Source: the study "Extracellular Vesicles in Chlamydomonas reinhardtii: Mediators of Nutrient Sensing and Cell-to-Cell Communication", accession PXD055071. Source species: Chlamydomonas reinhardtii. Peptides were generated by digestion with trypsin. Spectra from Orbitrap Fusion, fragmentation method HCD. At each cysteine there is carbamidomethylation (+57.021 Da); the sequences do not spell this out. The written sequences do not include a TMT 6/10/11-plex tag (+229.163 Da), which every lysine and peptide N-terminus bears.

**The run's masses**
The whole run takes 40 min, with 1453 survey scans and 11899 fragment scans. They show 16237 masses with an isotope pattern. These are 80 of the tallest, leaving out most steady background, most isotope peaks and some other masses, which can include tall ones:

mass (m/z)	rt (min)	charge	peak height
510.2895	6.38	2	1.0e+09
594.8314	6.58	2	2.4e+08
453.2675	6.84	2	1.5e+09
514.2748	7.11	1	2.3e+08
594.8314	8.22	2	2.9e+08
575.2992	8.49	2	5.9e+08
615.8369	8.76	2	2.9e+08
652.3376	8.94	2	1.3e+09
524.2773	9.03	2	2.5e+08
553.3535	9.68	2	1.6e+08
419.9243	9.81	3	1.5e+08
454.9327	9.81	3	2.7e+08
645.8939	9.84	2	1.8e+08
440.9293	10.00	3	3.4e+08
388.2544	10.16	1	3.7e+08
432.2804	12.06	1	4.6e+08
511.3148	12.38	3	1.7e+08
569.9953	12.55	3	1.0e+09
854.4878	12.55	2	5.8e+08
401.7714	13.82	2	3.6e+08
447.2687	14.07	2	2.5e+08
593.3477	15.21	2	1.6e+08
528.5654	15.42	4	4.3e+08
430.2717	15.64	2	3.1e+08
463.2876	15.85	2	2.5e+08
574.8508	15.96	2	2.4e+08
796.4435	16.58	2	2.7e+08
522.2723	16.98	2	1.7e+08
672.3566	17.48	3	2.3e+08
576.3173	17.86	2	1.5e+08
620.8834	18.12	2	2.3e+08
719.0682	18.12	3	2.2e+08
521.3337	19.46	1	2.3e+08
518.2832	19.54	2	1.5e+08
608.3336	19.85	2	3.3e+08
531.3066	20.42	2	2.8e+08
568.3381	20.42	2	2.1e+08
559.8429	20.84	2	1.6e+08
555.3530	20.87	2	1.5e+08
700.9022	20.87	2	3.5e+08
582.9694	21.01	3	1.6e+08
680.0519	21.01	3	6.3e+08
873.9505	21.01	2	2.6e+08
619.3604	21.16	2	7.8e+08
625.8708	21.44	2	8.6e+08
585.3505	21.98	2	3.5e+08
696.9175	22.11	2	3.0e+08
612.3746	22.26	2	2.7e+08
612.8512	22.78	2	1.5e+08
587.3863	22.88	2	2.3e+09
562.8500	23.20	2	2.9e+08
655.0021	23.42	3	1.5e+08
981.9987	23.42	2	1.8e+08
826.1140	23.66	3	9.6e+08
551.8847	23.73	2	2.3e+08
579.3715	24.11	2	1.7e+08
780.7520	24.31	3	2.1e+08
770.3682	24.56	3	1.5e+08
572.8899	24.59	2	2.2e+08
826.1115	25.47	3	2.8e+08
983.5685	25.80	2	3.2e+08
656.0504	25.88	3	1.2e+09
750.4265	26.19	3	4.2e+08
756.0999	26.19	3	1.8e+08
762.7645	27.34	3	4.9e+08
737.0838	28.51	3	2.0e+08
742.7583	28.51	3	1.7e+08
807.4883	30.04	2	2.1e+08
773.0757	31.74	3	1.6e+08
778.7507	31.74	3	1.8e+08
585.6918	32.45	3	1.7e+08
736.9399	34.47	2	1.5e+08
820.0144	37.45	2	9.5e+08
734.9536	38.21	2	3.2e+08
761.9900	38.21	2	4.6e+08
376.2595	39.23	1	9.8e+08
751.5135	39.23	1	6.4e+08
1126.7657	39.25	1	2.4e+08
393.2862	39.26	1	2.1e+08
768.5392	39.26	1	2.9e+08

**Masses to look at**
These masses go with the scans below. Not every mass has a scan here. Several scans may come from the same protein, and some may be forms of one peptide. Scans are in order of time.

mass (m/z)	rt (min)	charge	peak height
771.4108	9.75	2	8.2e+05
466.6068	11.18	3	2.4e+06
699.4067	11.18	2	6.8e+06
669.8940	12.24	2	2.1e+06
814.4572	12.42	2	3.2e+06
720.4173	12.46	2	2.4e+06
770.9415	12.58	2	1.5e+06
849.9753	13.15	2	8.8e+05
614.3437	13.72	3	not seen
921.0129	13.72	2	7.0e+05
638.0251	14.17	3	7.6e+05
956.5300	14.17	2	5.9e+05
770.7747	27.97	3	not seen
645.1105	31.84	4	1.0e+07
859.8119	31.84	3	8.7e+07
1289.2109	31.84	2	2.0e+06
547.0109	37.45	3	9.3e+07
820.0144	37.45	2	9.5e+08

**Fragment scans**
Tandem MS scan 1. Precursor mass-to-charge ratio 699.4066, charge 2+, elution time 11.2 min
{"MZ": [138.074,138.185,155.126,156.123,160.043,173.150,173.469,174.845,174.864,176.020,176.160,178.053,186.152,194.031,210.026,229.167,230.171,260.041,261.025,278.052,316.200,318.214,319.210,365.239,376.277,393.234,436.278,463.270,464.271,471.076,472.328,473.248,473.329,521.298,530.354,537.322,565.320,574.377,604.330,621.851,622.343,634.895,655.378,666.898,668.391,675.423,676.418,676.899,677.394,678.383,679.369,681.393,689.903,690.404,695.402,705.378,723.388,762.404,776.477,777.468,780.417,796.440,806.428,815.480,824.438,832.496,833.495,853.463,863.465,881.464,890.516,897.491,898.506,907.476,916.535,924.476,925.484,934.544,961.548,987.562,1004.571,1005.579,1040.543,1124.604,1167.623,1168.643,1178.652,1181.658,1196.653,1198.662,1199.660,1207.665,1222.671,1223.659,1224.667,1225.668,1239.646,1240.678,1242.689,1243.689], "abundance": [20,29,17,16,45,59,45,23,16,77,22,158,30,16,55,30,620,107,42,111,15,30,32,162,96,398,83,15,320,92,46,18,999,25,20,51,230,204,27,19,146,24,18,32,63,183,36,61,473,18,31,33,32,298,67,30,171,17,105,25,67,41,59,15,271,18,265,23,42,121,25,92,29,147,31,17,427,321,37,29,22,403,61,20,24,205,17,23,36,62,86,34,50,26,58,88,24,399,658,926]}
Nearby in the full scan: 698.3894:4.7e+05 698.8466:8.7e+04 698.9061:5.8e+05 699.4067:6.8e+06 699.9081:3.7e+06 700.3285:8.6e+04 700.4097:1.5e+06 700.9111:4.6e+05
Match: YATGTTTPK
Probability correct: 0.99
Alternative assignments: none close
Source protein: Uncharacterized protein (CHLRE_09g392867v5, A0A2K3DCH9)
Fragment ions:
376.277 → y(1)
473.329 → y(2)
574.377 → y(3)
675.423 → y(4)
776.477 → y(5)
833.495 → y(6)
934.544 → y(7)
1005.579 → y(8)
393.234 → b(1)
464.271 → b(2)
565.320 → b(3)
622.343 → b(4)
723.388 → b(5)
824.438 → b(6)
925.484 → b(7)
815.480 → y(6)-H2O
916.535 → y(7)-H2O
987.562 → y(8)-H2O
604.330 → b(4)-H2O
705.378 → b(5)-H2O
806.428 → b(6)-H2O
907.476 → b(7)-H2O
365.239 → a(1)
436.278 → a(2)
537.322 → a(3)
796.440 → a(6)
897.491 → a(7)
690.404 → parent-H2O++
230.171 → whole tag

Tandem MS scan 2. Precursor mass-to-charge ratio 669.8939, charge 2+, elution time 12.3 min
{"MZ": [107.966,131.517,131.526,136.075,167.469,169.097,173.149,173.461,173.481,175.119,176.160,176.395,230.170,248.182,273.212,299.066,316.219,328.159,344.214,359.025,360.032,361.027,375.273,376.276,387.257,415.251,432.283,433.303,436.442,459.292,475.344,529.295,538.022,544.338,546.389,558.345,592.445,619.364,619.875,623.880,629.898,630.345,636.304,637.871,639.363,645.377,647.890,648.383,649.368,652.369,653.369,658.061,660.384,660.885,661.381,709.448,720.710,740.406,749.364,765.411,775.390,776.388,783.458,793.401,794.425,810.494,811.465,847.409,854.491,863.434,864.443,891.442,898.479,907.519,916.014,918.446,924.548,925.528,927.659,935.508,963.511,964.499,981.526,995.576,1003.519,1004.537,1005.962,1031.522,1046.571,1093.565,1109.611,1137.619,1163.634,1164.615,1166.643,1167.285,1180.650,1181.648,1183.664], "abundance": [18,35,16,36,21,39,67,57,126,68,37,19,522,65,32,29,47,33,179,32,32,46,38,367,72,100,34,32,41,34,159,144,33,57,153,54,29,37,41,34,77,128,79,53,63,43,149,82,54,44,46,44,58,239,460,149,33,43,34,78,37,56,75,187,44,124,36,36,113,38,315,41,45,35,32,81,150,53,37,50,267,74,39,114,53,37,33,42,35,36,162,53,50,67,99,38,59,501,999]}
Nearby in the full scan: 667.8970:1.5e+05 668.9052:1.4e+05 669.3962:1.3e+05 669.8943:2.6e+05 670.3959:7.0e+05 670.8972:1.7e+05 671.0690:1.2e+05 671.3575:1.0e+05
Match: NANTYAVK
Probability correct: 0.99
Alternative assignments: none close
Source protein: Uncharacterized protein (CHLRE_09g392867v5, A0A2K3DCH9)
Fragment ions:
376.276 → y(1)
475.344 → y(2)
546.389 → y(3)
709.448 → y(4)
810.494 → y(5)
924.548 → y(6)
995.576 → y(7)
344.214 → b(1)
415.251 → b(2)
529.295 → b(3)
630.345 → b(4)
793.401 → b(5)
864.443 → b(6)
963.511 → b(7)
907.519 → y(6)-NH3
775.390 → b(5)-H2O
776.388 → b(5)-NH3
847.409 → b(6)-NH3
316.219 → a(1)
387.257 → a(2)
765.411 → a(5)
660.885 → parent-H2O++
661.381 → parent-NH3++
136.075 → immonium Y
230.170 → whole tag

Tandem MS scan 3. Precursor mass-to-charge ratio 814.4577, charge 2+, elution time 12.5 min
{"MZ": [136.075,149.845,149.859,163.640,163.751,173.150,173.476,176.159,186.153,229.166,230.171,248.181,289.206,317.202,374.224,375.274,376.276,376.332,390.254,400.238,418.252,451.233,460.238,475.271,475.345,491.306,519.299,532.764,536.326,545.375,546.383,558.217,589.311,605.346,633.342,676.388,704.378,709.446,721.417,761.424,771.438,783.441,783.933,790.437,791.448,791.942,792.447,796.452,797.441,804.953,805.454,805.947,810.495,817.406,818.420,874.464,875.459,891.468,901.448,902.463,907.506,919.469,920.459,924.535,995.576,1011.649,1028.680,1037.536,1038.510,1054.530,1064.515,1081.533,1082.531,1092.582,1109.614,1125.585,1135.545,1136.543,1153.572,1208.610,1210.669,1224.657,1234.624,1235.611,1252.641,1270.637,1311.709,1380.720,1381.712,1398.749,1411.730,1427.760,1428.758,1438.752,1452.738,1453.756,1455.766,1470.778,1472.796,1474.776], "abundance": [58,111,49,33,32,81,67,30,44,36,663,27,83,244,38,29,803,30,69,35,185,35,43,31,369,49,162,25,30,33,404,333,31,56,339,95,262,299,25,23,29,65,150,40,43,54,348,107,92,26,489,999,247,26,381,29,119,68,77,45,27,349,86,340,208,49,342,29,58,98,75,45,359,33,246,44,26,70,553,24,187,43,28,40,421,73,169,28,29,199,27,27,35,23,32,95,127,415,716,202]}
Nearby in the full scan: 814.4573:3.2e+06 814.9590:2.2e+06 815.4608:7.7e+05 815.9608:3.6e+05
Relative to scan 2, this peptide measures about 289.13 Da heavier. Recurring here: that scan's y(1), y(2), y(3), y(4), y(5), y(6) and y(7). Moved by the same mass: scan 2's b(1) to 633.342 (b(4) here), b(2) to 704.378 (b(5) here), b(3) to 818.420 (b(6) here), b(4) to 919.469 (b(7) here), b(5) to 1082.531 (b(8) here).
Match: STTNANTYAVK
Probability correct: 0.99
Alternative assignments: none close
Source protein: Uncharacterized protein (CHLRE_09g392867v5, A0A2K3DCH9)
Fragment ions:
376.276 → y(1)
475.345 → y(2)
546.383 → y(3)
709.446 → y(4)
810.495 → y(5)
924.535 → y(6)
995.576 → y(7)
1109.614 → y(8)
1210.669 → y(9)
1311.709 → y(10)
317.202 → b(1)
418.252 → b(2)
519.299 → b(3)
633.342 → b(4)
704.378 → b(5)
818.420 → b(6)
919.469 → b(7)
1082.531 → b(8)
1153.572 → b(9)
1252.641 → b(10)
907.506 → y(6)-NH3
1092.582 → y(8)-NH3
400.238 → b(2)-H2O
1064.515 → b(8)-H2O
1136.543 → b(9)-NH3
1234.624 → b(10)-H2O
1235.611 → b(10)-NH3
289.206 → a(1)
390.254 → a(2)
491.306 → a(3)
605.346 → a(4)
676.388 → a(5)
805.454 → parent-H2O++
805.947 → parent-NH3++
136.075 → immonium Y
230.171 → whole tag

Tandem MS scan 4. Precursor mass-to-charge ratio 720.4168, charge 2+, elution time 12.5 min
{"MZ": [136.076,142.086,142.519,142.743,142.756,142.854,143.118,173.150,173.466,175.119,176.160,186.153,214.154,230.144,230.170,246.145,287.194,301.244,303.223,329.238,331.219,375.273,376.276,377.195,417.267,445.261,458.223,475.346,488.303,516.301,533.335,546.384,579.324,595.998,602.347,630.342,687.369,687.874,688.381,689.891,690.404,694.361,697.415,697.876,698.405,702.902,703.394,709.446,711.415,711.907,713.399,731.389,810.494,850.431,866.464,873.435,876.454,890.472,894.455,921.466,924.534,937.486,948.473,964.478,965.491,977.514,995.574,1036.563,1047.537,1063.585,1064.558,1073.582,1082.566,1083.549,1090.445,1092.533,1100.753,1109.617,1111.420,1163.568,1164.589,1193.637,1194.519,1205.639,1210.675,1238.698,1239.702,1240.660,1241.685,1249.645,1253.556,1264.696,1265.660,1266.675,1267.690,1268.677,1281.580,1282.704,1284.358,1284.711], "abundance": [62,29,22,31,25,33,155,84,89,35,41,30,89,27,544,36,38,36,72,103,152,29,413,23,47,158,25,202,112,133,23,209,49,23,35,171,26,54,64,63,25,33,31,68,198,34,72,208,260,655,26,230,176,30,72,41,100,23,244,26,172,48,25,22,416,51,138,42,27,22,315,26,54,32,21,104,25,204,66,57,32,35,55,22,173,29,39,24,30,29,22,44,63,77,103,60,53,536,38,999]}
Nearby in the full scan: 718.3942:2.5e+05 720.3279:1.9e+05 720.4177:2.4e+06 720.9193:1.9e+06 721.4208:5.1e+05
Relative to scan 2, the neutral mass is about 101.05 Da heavier. The peaks in common include scan 2's y(1), y(2), y(3), y(4), y(5), y(6) and y(7). Shifted by that mass: that scan's b(1) to 445.261 (b(2) here), b(2) to 516.301 (b(3) here), b(3) to 630.342 (b(4) here), b(4) to 731.389 (b(5) here), b(5) to 894.455 (b(6) here).
Match: TNANTYAVK
Probability correct: 0.99
Alternative assignments: none close
Source protein: Uncharacterized protein (CHLRE_09g392867v5, A0A2K3DCH9)
Fragment ions:
376.276 → y(1)
475.346 → y(2)
546.384 → y(3)
709.446 → y(4)
810.494 → y(5)
924.534 → y(6)
995.574 → y(7)
1109.617 → y(8)
331.219 → b(1)
445.261 → b(2)
516.301 → b(3)
630.342 → b(4)
731.389 → b(5)
894.455 → b(6)
965.491 → b(7)
1064.558 → b(8)
948.473 → b(7)-NH3
1047.537 → b(8)-NH3
303.223 → a(1)
417.267 → a(2)
488.303 → a(3)
602.347 → a(4)
703.394 → a(5)
866.464 → a(6)
1036.563 → a(8)
711.415 → parent-H2O++
711.907 → parent-NH3++
136.076 → immonium Y
230.170 → whole tag

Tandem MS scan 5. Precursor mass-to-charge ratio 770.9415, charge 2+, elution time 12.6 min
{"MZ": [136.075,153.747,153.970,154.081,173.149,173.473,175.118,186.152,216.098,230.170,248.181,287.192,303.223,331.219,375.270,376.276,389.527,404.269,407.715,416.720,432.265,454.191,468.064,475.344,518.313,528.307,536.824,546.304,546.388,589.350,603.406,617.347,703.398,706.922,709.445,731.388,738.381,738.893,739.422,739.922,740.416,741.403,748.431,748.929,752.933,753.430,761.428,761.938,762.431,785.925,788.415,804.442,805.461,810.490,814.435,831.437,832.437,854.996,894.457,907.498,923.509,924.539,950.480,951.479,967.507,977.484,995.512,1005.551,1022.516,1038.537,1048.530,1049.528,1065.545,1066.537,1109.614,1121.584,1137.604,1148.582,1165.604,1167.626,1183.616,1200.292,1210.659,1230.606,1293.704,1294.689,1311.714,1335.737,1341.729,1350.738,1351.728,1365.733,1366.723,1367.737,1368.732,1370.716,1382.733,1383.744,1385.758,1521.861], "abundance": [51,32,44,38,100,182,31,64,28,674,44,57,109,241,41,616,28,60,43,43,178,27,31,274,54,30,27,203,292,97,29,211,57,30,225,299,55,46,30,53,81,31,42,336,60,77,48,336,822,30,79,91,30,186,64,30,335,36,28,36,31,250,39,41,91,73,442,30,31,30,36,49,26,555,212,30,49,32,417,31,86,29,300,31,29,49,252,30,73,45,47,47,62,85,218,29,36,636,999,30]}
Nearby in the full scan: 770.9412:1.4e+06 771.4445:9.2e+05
Compared with scan 3, the neutral mass is about 87.03 Da lighter. The peaks in common include that scan's y(1), y(2), y(3), y(4), y(5), y(6), y(8) and y(9). Shifted by that mass: scan 3's b(2) to 331.219 (b(1) here), b(3) to 432.265 (b(2) here), b(4) to 546.304 (b(3) here), b(5) to 617.347 (b(4) here), b(6) to 731.388 (b(5) here).
Match: TTNANTYAVK
Probability correct: 0.99
Alternative assignments: none close
Source protein: Uncharacterized protein (CHLRE_09g392867v5, A0A2K3DCH9)
Fragment ions:
376.276 → y(1)
475.344 → y(2)
546.388 → y(3)
709.445 → y(4)
810.490 → y(5)
924.539 → y(6)
1109.614 → y(8)
1210.659 → y(9)
331.219 → b(1)
432.265 → b(2)
546.304 → b(3)
617.347 → b(4)
731.388 → b(5)
832.437 → b(6)
1066.537 → b(8)
1165.604 → b(9)
907.498 → y(6)-NH3
814.435 → b(6)-H2O
977.484 → b(7)-H2O
1048.530 → b(8)-H2O
1148.582 → b(9)-NH3
303.223 → a(1)
404.269 → a(2)
518.313 → a(3)
589.350 → a(4)
703.398 → a(5)
804.442 → a(6)
1038.537 → a(8)
1137.604 → a(9)
761.938 → parent-H2O++
762.431 → parent-NH3++
216.098 → internal TN
136.075 → immonium Y
230.170 → whole tag

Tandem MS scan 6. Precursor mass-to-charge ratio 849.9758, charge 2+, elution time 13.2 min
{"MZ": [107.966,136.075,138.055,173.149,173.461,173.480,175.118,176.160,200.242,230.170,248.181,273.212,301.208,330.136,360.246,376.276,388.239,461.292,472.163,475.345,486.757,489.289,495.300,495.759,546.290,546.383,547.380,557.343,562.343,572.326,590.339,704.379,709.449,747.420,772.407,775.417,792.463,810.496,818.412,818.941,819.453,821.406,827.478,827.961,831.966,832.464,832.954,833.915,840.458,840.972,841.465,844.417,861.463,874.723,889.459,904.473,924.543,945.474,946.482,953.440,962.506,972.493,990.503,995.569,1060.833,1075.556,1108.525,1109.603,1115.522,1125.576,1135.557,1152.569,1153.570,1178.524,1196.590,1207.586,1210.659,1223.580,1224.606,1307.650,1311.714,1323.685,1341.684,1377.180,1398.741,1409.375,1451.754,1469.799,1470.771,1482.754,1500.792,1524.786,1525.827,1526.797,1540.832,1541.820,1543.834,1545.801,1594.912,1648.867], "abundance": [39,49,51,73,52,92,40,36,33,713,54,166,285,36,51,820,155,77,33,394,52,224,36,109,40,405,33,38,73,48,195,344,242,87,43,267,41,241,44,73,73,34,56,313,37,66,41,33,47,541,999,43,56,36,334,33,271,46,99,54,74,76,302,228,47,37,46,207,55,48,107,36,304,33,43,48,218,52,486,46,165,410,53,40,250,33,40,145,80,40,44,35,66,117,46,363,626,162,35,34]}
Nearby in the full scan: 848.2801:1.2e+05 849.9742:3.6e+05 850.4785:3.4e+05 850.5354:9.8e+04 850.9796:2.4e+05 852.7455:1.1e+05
Relative to scan 3, the neutral mass is about 71.04 Da heavier. Shared peaks include that scan's y(2), y(3), y(4), y(5), y(6), y(7), y(9) and y(10). Shifted by that mass: scan 3's b(1) to 388.239 (b(2) here), b(2) to 489.289 (b(3) here), b(3) to 590.339 (b(4) here), b(4) to 704.379 (b(5) here), b(5) to 775.417 (b(6) here).
Match: ASTTNANTYAVK
Probability correct: 0.99
Alternative assignments: none close
Source protein: Uncharacterized protein (CHLRE_09g392867v5, A0A2K3DCH9)
Fragment ions:
376.276 → y(1)
475.345 → y(2)
546.383 → y(3)
709.449 → y(4)
810.496 → y(5)
924.543 → y(6)
995.569 → y(7)
1210.659 → y(9)
1311.714 → y(10)
1398.741 → y(11)
301.208 → b(1)
388.239 → b(2)
489.289 → b(3)
590.339 → b(4)
704.379 → b(5)
775.417 → b(6)
889.459 → b(7)
990.503 → b(8)
1153.570 → b(9)
1224.606 → b(10)
1323.685 → b(11)
572.326 → b(4)-H2O
972.493 → b(8)-H2O
1135.557 → b(9)-H2O
1207.586 → b(10)-NH3
273.212 → a(1)
360.246 → a(2)
461.292 → a(3)
562.343 → a(4)
747.420 → a(6)
861.463 → a(7)
962.506 → a(8)
1125.576 → a(9)
840.972 → parent-H2O++
841.465 → parent-NH3++
136.075 → immonium Y
230.170 → whole tag

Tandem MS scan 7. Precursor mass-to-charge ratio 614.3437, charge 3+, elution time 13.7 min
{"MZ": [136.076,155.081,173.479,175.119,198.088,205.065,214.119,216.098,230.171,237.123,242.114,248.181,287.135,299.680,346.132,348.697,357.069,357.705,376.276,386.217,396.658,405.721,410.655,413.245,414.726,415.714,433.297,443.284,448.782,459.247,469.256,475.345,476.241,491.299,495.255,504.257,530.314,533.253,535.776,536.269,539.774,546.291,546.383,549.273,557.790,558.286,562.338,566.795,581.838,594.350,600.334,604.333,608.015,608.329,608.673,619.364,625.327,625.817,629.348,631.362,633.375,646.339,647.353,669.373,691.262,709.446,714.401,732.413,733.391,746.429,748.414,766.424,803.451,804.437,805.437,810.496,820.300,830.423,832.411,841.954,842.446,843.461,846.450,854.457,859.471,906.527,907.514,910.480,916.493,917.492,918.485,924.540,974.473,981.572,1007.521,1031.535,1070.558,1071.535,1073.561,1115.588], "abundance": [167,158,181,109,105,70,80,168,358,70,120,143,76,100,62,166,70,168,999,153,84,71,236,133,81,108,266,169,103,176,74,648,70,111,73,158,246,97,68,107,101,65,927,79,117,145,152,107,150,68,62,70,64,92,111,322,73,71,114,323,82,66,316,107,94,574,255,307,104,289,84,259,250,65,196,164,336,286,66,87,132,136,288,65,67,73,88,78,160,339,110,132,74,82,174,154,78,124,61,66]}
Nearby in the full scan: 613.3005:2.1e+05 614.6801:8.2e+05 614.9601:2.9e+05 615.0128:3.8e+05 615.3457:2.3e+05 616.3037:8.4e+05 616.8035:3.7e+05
Relative to scan 6, this peptide measures about 142.07 Da heavier. Shared peaks include that scan's y(1), y(2), y(3), y(4), y(5) and y(6). Moved by the same mass: scan 6's b(1) to 443.284 (b(3) here), b(2) to 530.314 (b(4) here), b(3) to 631.362 (b(5) here), b(4) to 732.413 (b(6) here), b(5) to 846.450 (b(7) here).
Match: AAASTTNANTYAVK
Probability correct: 0.99
Alternative assignments: none close
Source protein: Uncharacterized protein (CHLRE_09g392867v5, A0A2K3DCH9)
Fragment ions:
376.276 → y(1)
475.345 → y(2)
546.383 → y(3)
709.446 → y(4)
810.496 → y(5)
924.540 → y(6)
443.284 → b(3)
530.314 → b(4)
631.362 → b(5)
732.413 → b(6)
846.450 → b(7)
917.492 → b(8)
1031.535 → b(9)
906.527 → y(6)-H2O
907.514 → y(6)-NH3
647.353 → y(10)-H2O++
714.401 → b(6)-H2O
608.673 → parent-NH3+++
287.135 → internal TNA
136.076 → immonium Y
230.171 → whole tag

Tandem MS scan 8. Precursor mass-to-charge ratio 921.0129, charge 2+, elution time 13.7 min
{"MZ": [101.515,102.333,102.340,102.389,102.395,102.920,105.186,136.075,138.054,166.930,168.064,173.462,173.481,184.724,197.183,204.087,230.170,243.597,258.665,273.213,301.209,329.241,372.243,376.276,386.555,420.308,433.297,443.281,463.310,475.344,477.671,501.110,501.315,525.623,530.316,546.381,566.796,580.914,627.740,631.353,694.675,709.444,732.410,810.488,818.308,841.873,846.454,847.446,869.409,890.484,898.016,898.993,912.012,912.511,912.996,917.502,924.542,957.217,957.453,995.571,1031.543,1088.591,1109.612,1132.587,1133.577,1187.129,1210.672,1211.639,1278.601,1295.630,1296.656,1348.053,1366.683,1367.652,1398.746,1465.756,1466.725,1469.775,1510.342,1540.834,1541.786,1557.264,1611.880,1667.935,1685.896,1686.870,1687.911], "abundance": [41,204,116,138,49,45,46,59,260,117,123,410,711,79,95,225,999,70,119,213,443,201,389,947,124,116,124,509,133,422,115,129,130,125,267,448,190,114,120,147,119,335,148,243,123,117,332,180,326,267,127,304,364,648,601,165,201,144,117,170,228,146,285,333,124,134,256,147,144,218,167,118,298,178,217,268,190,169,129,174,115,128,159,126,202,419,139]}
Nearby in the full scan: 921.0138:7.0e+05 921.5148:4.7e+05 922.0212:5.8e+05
The same neutral mass as scan 7, at another charge and at about the same time. The peaks in common include that scan's b(8), b(9), y(1), y(2), y(3), y(4), y(5) and y(6).
Match: AAASTTNANTYAVK
Probability correct: 0.99
Alternative assignments: none close
Source protein: Uncharacterized protein (CHLRE_09g392867v5, A0A2K3DCH9)
Fragment ions:
376.276 → y(1)
475.344 → y(2)
546.381 → y(3)
709.444 → y(4)
810.488 → y(5)
924.542 → y(6)
995.571 → y(7)
1109.612 → y(8)
1210.672 → y(9)
1398.746 → y(11)
1469.775 → y(12)
1540.834 → y(13)
301.209 → b(1)
372.243 → b(2)
443.281 → b(3)
530.316 → b(4)
631.353 → b(5)
732.410 → b(6)
846.454 → b(7)
917.502 → b(8)
1031.543 → b(9)
1132.587 → b(10)
1295.630 → b(11)
1366.683 → b(12)
1465.756 → b(13)
1278.601 → b(11)-NH3
273.213 → a(1)
912.012 → parent-H2O++
912.511 → parent-NH3++
136.075 → immonium Y
230.170 → whole tag

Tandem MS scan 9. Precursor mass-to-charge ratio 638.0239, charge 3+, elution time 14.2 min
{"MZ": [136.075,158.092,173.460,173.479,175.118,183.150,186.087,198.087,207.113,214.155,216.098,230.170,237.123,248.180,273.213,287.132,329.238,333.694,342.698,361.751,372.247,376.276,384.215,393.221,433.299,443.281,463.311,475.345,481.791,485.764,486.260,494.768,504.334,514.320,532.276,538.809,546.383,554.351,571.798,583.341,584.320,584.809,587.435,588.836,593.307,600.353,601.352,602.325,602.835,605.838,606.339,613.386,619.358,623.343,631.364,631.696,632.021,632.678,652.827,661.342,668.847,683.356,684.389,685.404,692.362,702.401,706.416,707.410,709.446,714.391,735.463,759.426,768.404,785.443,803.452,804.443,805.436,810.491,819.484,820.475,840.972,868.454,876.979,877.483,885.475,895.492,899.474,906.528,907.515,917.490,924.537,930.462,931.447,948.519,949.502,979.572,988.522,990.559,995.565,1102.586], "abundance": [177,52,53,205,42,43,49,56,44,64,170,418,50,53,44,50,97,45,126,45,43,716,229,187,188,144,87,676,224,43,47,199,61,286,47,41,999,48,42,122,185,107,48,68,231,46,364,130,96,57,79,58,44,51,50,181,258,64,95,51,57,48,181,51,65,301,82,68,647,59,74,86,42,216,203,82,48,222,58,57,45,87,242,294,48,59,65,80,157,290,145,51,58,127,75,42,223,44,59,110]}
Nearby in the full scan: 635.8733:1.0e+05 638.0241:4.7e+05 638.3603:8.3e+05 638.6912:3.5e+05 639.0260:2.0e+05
Against scan 8, the neutral mass is about 71.04 Da heavier. Shared peaks include that scan's b(3), y(1), y(2), y(3), y(4), y(5), y(6) and y(7). Moved by the same mass: that scan's b(4) to 601.352 (b(5) here), b(5) to 702.401 (b(6) here), b(6) to 803.452 (b(7) here), b(7) to 917.490 (b(8) here), b(8) to 988.522 (b(9) here).
Match: AAAASTTNANTYAVK
Probability correct: 0.99
Alternative assignments: none close
Source protein: Uncharacterized protein (CHLRE_09g392867v5, A0A2K3DCH9)
Fragment ions:
376.276 → y(1)
475.345 → y(2)
546.383 → y(3)
709.446 → y(4)
810.491 → y(5)
924.537 → y(6)
995.565 → y(7)
605.838 → y(9)++
372.247 → b(2)
443.281 → b(3)
514.320 → b(4)
601.352 → b(5)
702.401 → b(6)
803.452 → b(7)
917.490 → b(8)
988.522 → b(9)
906.528 → y(6)-H2O
907.515 → y(6)-NH3
583.341 → b(5)-H2O
684.389 → b(6)-H2O
785.443 → b(7)-H2O
899.474 → b(8)-H2O
273.213 → a(1)
632.021 → parent-H2O+++
158.092 → internal NA-CO
186.087 → internal NA
198.087 → internal TN-H2O
216.098 → internal TN
136.075 → immonium Y
230.170 → whole tag
606.339 → y(9)++ M+1

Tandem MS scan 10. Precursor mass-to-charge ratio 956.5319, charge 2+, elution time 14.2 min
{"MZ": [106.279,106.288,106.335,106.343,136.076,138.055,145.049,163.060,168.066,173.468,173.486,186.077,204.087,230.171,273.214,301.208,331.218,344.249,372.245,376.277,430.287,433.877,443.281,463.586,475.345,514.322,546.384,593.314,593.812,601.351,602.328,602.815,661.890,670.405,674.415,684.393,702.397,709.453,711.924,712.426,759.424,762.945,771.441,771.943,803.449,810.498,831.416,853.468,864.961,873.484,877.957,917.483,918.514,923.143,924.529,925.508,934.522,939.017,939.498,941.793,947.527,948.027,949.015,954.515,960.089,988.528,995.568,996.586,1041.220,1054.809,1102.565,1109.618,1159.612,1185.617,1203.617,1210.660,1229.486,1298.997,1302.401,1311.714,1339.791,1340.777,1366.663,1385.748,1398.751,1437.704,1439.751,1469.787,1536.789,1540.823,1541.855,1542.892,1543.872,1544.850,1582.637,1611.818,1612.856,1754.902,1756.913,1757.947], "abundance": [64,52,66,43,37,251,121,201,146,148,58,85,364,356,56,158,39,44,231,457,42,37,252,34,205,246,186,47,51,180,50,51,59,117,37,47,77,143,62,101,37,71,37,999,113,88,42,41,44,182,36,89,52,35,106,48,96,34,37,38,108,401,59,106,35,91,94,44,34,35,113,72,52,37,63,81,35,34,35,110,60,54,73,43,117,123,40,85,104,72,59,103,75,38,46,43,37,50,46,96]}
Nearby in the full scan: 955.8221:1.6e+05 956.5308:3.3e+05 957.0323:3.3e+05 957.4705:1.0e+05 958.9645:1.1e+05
Same neutral mass as scan 9, in a different charge state and at about the same time. Recurring here: scan 9's b(9), y(1), y(2), y(3), y(4), y(5), y(6) and y(7).
Match: AAAASTTNANTYAVK
Probability correct: 0.99
Alternative assignments: none close
Source protein: Uncharacterized protein (CHLRE_09g392867v5, A0A2K3DCH9)
Fragment ions:
376.277 → y(1)
475.345 → y(2)
546.384 → y(3)
709.453 → y(4)
810.498 → y(5)
924.529 → y(6)
995.568 → y(7)
1109.618 → y(8)
1210.660 → y(9)
1311.714 → y(10)
1398.751 → y(11)
1469.787 → y(12)
1540.823 → y(13)
301.208 → b(1)
372.245 → b(2)
443.281 → b(3)
514.322 → b(4)
601.351 → b(5)
702.397 → b(6)
803.449 → b(7)
917.483 → b(8)
988.528 → b(9)
1102.565 → b(10)
1203.617 → b(11)
1366.663 → b(12)
1437.704 → b(13)
1536.789 → b(14)
684.393 → b(6)-H2O
1185.617 → b(11)-H2O
273.214 → a(1)
344.249 → a(2)
947.527 → parent-H2O++
948.027 → parent-NH3++
136.076 → immonium Y
230.171 → whole tag

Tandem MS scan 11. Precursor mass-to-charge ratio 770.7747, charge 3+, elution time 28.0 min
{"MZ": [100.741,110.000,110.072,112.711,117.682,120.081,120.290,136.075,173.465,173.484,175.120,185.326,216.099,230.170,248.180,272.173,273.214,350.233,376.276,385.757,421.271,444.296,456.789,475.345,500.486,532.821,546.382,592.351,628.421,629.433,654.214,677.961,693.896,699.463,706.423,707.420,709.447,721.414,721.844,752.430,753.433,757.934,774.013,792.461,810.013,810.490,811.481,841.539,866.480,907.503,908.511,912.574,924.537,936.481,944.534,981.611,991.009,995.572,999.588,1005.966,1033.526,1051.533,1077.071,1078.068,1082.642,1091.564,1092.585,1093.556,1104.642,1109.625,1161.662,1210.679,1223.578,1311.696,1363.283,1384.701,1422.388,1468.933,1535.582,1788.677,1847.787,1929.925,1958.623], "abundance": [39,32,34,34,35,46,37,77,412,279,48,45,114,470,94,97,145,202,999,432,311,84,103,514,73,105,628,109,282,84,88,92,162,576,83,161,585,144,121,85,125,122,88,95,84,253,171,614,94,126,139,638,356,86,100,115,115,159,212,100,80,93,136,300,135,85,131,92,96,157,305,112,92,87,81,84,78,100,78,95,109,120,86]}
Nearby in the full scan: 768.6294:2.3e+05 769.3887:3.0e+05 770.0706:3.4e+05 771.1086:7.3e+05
Compared with scan 9, the neutral mass is about 398.25 Da heavier. Shared peaks include that scan's y(1), y(2), y(3), y(4), y(5), y(6) and y(7). Shifted by that mass: scan 9's b(3) to 841.539 (b(7) here), b(4) to 912.574 (b(8) here), b(5) to 999.588 (b(9) here).
Match: LTLAAAAASTTNANTYAVK
Probability correct: 0.99
Alternative assignments: none close
Source protein: Uncharacterized protein (CHLRE_09g392867v5, A0A2K3DCH9)
Fragment ions:
376.276 → y(1)
475.345 → y(2)
546.382 → y(3)
709.447 → y(4)
810.490 → y(5)
924.537 → y(6)
995.572 → y(7)
1109.625 → y(8)
1210.679 → y(9)
1311.696 → y(10)
444.296 → b(2)
628.421 → b(4)
699.463 → b(5)
841.539 → b(7)
912.574 → b(8)
999.588 → b(9)
907.503 → y(6)-NH3
1092.585 → y(8)-NH3
981.611 → b(9)-H2O
1082.642 → b(10)-H2O
216.099 → internal TN
136.075 → immonium Y
230.170 → whole tag
908.511 → y(6)-NH3 M+1

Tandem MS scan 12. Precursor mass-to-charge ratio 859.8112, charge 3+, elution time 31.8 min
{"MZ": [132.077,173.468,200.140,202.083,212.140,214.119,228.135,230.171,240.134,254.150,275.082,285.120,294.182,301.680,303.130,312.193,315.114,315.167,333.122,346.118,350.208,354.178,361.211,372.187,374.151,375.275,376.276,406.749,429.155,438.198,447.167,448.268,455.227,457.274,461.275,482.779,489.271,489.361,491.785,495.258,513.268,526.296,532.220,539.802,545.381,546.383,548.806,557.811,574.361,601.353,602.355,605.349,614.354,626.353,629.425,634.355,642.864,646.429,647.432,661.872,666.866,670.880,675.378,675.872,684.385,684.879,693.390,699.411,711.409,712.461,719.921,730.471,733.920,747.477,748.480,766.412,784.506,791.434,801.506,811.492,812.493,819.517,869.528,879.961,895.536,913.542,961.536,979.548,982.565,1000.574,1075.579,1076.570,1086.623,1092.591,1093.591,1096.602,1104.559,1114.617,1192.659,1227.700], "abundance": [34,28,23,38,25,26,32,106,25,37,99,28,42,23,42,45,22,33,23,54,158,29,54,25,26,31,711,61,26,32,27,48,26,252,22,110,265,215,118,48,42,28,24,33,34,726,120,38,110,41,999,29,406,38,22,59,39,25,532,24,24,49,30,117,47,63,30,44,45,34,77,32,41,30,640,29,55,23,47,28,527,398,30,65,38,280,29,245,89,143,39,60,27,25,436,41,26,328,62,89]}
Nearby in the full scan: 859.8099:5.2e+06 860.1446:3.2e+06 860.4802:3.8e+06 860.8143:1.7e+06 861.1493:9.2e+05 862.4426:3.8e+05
Match: MQLPLTSNLGTVNCATTGIK
Probability correct: 0.99
Alternative assignments: none close
Source protein: Uncharacterized protein (CHLRE_09g392867v5, A0A2K3DCH9)
Fragment ions:
376.276 → y(1)
489.361 → y(2)
546.383 → y(3)
647.432 → y(4)
748.480 → y(5)
819.517 → y(6)
979.548 → y(7)
1093.591 → y(8)
1192.659 → y(9)
675.872 → y(11)++
361.211 → b(1)
489.271 → b(2)
602.355 → b(3)
699.411 → b(4)
812.493 → b(5)
913.542 → b(6)
1000.574 → b(7)
1114.617 → b(8)
1227.700 → b(9)
629.425 → y(4)-H2O
730.471 → y(5)-H2O
801.506 → y(6)-H2O
961.536 → y(7)-H2O
1075.579 → y(8)-H2O
1076.570 → y(8)-NH3
666.866 → y(11)-H2O++
895.536 → b(6)-H2O
982.565 → b(7)-H2O
1096.602 → b(8)-H2O
461.275 → a(2)
574.361 → a(3)
1086.623 → a(8)
200.140 → internal NL-CO
202.083 → internal SN
214.119 → internal VN
228.135 → internal NL
275.082 → internal NC
285.120 → internal TSN-H2O
294.182 → internal PLT-H2O
303.130 → internal TSN
312.193 → internal PLT
315.114 → internal CAT-H2O
315.167 → internal SNL
333.122 → internal CAT
346.118 → internal NCA
372.187 → internal SNLG
374.151 → internal VNC
447.167 → internal NCAT
513.268 → internal PLTSN
626.353 → internal PLTSNL
230.171 → whole tag

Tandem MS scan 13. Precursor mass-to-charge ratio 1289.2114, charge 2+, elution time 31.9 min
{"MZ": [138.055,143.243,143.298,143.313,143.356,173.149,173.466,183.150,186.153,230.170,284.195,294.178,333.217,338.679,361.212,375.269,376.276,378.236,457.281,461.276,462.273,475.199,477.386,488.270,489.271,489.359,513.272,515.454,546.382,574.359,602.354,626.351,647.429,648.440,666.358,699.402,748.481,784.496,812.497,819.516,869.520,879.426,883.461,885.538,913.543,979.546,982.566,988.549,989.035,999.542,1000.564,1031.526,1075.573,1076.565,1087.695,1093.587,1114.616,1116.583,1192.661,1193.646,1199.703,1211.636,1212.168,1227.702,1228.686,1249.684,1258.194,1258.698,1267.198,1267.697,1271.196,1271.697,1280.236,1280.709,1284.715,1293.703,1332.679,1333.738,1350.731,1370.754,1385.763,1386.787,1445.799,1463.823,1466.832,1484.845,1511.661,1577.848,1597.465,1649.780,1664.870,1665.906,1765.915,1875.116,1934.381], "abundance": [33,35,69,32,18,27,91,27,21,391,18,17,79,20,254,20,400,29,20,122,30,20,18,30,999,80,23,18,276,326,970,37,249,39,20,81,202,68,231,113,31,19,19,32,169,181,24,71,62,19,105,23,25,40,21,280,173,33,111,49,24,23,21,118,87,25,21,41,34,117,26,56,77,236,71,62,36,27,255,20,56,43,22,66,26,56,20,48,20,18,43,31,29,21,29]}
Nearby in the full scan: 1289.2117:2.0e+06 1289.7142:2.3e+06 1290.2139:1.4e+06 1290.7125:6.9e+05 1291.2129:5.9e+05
Same neutral mass as scan 12, in a different charge state and at about the same time. Shared peaks include that scan's y(2), y(3), y(4), y(5), y(6), y(7), y(8) and y(9).
Match: MQLPLTSNLGTVNCATTGIK
Probability correct: 0.99
Alternative assignments: none close
Source protein: Uncharacterized protein (CHLRE_09g392867v5, A0A2K3DCH9)
Fragment ions:
376.276 → y(1)
489.359 → y(2)
546.382 → y(3)
647.429 → y(4)
748.481 → y(5)
819.516 → y(6)
979.546 → y(7)
1093.587 → y(8)
1192.661 → y(9)
1293.703 → y(10)
1350.731 → y(11)
1463.823 → y(12)
1577.848 → y(13)
1664.870 → y(14)
1765.915 → y(15)
883.461 → y(15)++
988.549 → y(17)++
361.212 → b(1)
489.271 → b(2)
602.354 → b(3)
699.402 → b(4)
812.497 → b(5)
913.543 → b(6)
1000.564 → b(7)
1114.616 → b(8)
1227.702 → b(9)
1284.715 → b(10)
1385.763 → b(11)
1484.845 → b(12)
1075.573 → y(8)-H2O
1076.565 → y(8)-NH3
1445.799 → y(12)-H2O
982.566 → b(7)-H2O
1267.697 → b(10)-NH3
1466.832 → b(12)-H2O
333.217 → a(1)
461.276 → a(2)
574.359 → a(3)
784.496 → a(5)
885.538 → a(6)
1199.703 → a(9)
1280.709 → parent-NH3++
475.199 → internal TVNC
626.351 → internal PLTSNL
230.170 → whole tag

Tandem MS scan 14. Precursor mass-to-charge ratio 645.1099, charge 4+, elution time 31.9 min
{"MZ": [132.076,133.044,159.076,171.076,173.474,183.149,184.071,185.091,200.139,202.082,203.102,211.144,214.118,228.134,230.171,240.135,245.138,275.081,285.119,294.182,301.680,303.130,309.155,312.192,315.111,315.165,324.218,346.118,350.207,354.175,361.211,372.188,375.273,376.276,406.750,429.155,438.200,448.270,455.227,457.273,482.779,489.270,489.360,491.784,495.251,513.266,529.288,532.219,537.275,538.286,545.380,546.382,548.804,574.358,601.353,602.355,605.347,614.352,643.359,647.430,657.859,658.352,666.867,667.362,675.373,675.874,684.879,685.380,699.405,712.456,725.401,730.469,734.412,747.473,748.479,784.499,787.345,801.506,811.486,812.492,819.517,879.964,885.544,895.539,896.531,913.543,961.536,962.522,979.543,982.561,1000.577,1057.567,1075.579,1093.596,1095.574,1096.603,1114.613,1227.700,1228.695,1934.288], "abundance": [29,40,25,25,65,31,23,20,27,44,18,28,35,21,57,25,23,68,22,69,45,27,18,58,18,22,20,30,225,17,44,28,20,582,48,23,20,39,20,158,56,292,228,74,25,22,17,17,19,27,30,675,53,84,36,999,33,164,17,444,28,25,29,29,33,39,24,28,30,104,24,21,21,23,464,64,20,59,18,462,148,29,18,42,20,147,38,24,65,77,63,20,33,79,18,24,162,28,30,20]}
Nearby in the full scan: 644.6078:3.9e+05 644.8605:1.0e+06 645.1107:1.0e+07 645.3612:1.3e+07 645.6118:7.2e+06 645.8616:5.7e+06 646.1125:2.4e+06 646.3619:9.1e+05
Same neutral mass as scan 12, at another charge and at about the same time. Recurring here: scan 12's y(2), y(3), y(4), y(5), y(6), y(7), y(8) and y(11)++.
Match: MQLPLTSNLGTVNCATTGIK
Probability correct: 0.99
Alternative assignments: none close
Source protein: Uncharacterized protein (CHLRE_09g392867v5, A0A2K3DCH9)
Fragment ions:
376.276 → y(1)
489.360 → y(2)
546.382 → y(3)
647.430 → y(4)
324.218 → y(4)++
748.479 → y(5)
819.517 → y(6)
979.543 → y(7)
1093.596 → y(8)
675.874 → y(11)++
361.211 → b(1)
489.270 → b(2)
602.355 → b(3)
699.405 → b(4)
812.492 → b(5)
913.543 → b(6)
1000.577 → b(7)
1114.613 → b(8)
1227.700 → b(9)
730.469 → y(5)-H2O
801.506 → y(6)-H2O
961.536 → y(7)-H2O
962.522 → y(7)-NH3
1075.579 → y(8)-H2O
666.867 → y(11)-H2O++
982.561 → b(7)-H2O
1096.603 → b(8)-H2O
574.358 → a(3)
784.499 → a(5)
885.544 → a(6)
159.076 → internal GT
183.149 → internal LP-CO
184.071 → internal SN-H2O
185.091 → internal TT-H2O
200.139 → internal NL-CO
202.082 → internal SN
203.102 → internal TT
211.144 → internal LP
214.118 → internal VN
228.134 → internal NL
275.081 → internal NC
285.119 → internal TSN-H2O
294.182 → internal PLT-H2O
303.130 → internal TSN
312.192 → internal PLT
315.165 → internal SNL
346.118 → internal NCA
372.188 → internal SNLG
513.266 → internal PLTSN
133.044 → immonium C(cam)
230.171 → whole tag
1228.695 → b(9) M+1

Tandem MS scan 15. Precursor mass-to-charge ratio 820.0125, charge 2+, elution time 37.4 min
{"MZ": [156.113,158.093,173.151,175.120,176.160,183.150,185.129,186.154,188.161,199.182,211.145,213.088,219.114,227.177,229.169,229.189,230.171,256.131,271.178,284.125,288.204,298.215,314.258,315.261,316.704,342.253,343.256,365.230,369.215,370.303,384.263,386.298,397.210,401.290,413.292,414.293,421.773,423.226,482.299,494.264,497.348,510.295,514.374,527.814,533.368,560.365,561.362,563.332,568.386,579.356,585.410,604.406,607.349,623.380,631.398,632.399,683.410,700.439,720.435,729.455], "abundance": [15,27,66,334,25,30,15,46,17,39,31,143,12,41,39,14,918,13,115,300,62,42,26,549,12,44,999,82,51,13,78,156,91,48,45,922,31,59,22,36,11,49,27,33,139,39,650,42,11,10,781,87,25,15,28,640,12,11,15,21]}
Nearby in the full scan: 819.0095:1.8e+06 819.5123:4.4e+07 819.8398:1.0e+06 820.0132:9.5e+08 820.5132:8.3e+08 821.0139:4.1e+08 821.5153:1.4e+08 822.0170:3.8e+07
Match: LAFAPLPDALLIR
Probability correct: 0.99
Alternative assignments: none close
Source protein: Uncharacterized protein (CHLRE_09g392867v5, A0A2K3DCH9)
Fragment ions:
175.120 → y(1)
288.204 → y(2)
401.290 → y(3)
514.374 → y(4)
585.410 → y(5)
700.439 → y(6)
343.256 → b(1)
414.293 → b(2)
561.362 → b(3)
632.399 → b(4)
729.455 → b(5)
158.093 → y(1)-NH3
271.178 → y(2)-NH3
384.263 → y(3)-NH3
497.348 → y(4)-NH3
568.386 → y(5)-NH3
683.410 → y(6)-NH3
315.261 → a(1)
386.298 → a(2)
533.368 → a(3)
604.406 → a(4)
183.150 → internal PL-CO
185.129 → internal AL
199.182 → internal LL-CO
211.145 → internal PL
213.088 → internal PD
219.114 → internal AF
227.177 → internal LL
284.125 → internal PDA
298.215 → internal ALL
397.210 → internal LPDA
423.226 → internal PLPD
494.264 → internal PLPDA
510.295 → internal PDALL
607.349 → internal PLPDAL
623.380 → internal PDALLI
230.171 → whole tag

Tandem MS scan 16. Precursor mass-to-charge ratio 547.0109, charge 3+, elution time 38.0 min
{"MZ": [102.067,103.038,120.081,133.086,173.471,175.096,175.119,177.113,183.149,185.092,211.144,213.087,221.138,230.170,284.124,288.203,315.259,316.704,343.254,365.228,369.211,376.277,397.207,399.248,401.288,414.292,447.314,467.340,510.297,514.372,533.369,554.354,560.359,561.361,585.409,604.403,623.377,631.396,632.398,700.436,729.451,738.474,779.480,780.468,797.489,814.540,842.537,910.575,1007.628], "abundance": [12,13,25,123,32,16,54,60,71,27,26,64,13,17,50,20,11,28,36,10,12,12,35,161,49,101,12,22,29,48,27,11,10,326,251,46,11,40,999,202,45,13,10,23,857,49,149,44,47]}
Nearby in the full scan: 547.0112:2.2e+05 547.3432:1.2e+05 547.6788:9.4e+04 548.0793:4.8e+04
The same neutral mass as scan 15, at another charge. The peaks in common include scan 15's b(4), b(5), y(1), y(2), y(3), y(4), y(5) and y(6).
Match: LAFAPLPDALLIR
Probability correct: 0.99
Alternative assignments: none close
Source protein: Uncharacterized protein (CHLRE_09g392867v5, A0A2K3DCH9)
Fragment ions:
175.119 → y(1)
288.203 → y(2)
401.288 → y(3)
514.372 → y(4)
585.409 → y(5)
700.436 → y(6)
797.489 → y(7)
399.248 → y(7)++
910.575 → y(8)
1007.628 → y(9)
343.254 → b(1)
414.292 → b(2)
561.361 → b(3)
632.398 → b(4)
729.451 → b(5)
842.537 → b(6)
779.480 → y(7)-H2O
780.468 → y(7)-NH3
315.259 → a(1)
533.369 → a(3)
604.403 → a(4)
814.540 → a(6)
183.149 → internal PL-CO
185.092 → internal PD-CO
211.144 → internal PL
213.087 → internal PD
284.124 → internal PDA
397.207 → internal LPDA
510.297 → internal PDALL
623.377 → internal PDALLI
120.081 → immonium F
230.170 → whole tag

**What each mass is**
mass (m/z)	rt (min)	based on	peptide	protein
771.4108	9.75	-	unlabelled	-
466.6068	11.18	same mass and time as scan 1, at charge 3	YATGTTTPK	Uncharacterized protein (A0A2K3DCH9)
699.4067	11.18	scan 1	YATGTTTPK	Uncharacterized protein (A0A2K3DCH9)
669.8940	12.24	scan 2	NANTYAVK	Uncharacterized protein (A0A2K3DCH9)
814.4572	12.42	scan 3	STTNANTYAVK	Uncharacterized protein (A0A2K3DCH9)
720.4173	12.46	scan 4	TNANTYAVK	Uncharacterized protein (A0A2K3DCH9)
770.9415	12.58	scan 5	TTNANTYAVK	Uncharacterized protein (A0A2K3DCH9)
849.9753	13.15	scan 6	ASTTNANTYAVK	Uncharacterized protein (A0A2K3DCH9)
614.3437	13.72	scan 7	AAASTTNANTYAVK	Uncharacterized protein (A0A2K3DCH9)
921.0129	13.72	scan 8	AAASTTNANTYAVK	Uncharacterized protein (A0A2K3DCH9)
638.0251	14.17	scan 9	AAAASTTNANTYAVK	Uncharacterized protein (A0A2K3DCH9)
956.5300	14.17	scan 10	AAAASTTNANTYAVK	Uncharacterized protein (A0A2K3DCH9)
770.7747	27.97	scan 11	LTLAAAAASTTNANTYAVK	Uncharacterized protein (A0A2K3DCH9)
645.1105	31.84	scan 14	MQLPLTSNLGTVNCATTGIK	Uncharacterized protein (A0A2K3DCH9)
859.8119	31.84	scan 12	MQLPLTSNLGTVNCATTGIK	Uncharacterized protein (A0A2K3DCH9)
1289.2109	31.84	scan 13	MQLPLTSNLGTVNCATTGIK	Uncharacterized protein (A0A2K3DCH9)
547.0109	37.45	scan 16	LAFAPLPDALLIR	Uncharacterized protein (A0A2K3DCH9)
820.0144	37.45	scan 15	LAFAPLPDALLIR	Uncharacterized protein (A0A2K3DCH9)

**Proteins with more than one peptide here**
- Scans 1, 2, 3, 4, 5, 6, 7, 8, 9, 10, 11, 12, 13, 14, 15 and 16: 11 peptides of Uncharacterized protein (CHLRE_09g392867v5, A0A2K3DCH9). These scans cover residues 2281-2289, 2308-2326, 2349-2361 and 2380-2399 of its 4389 residues.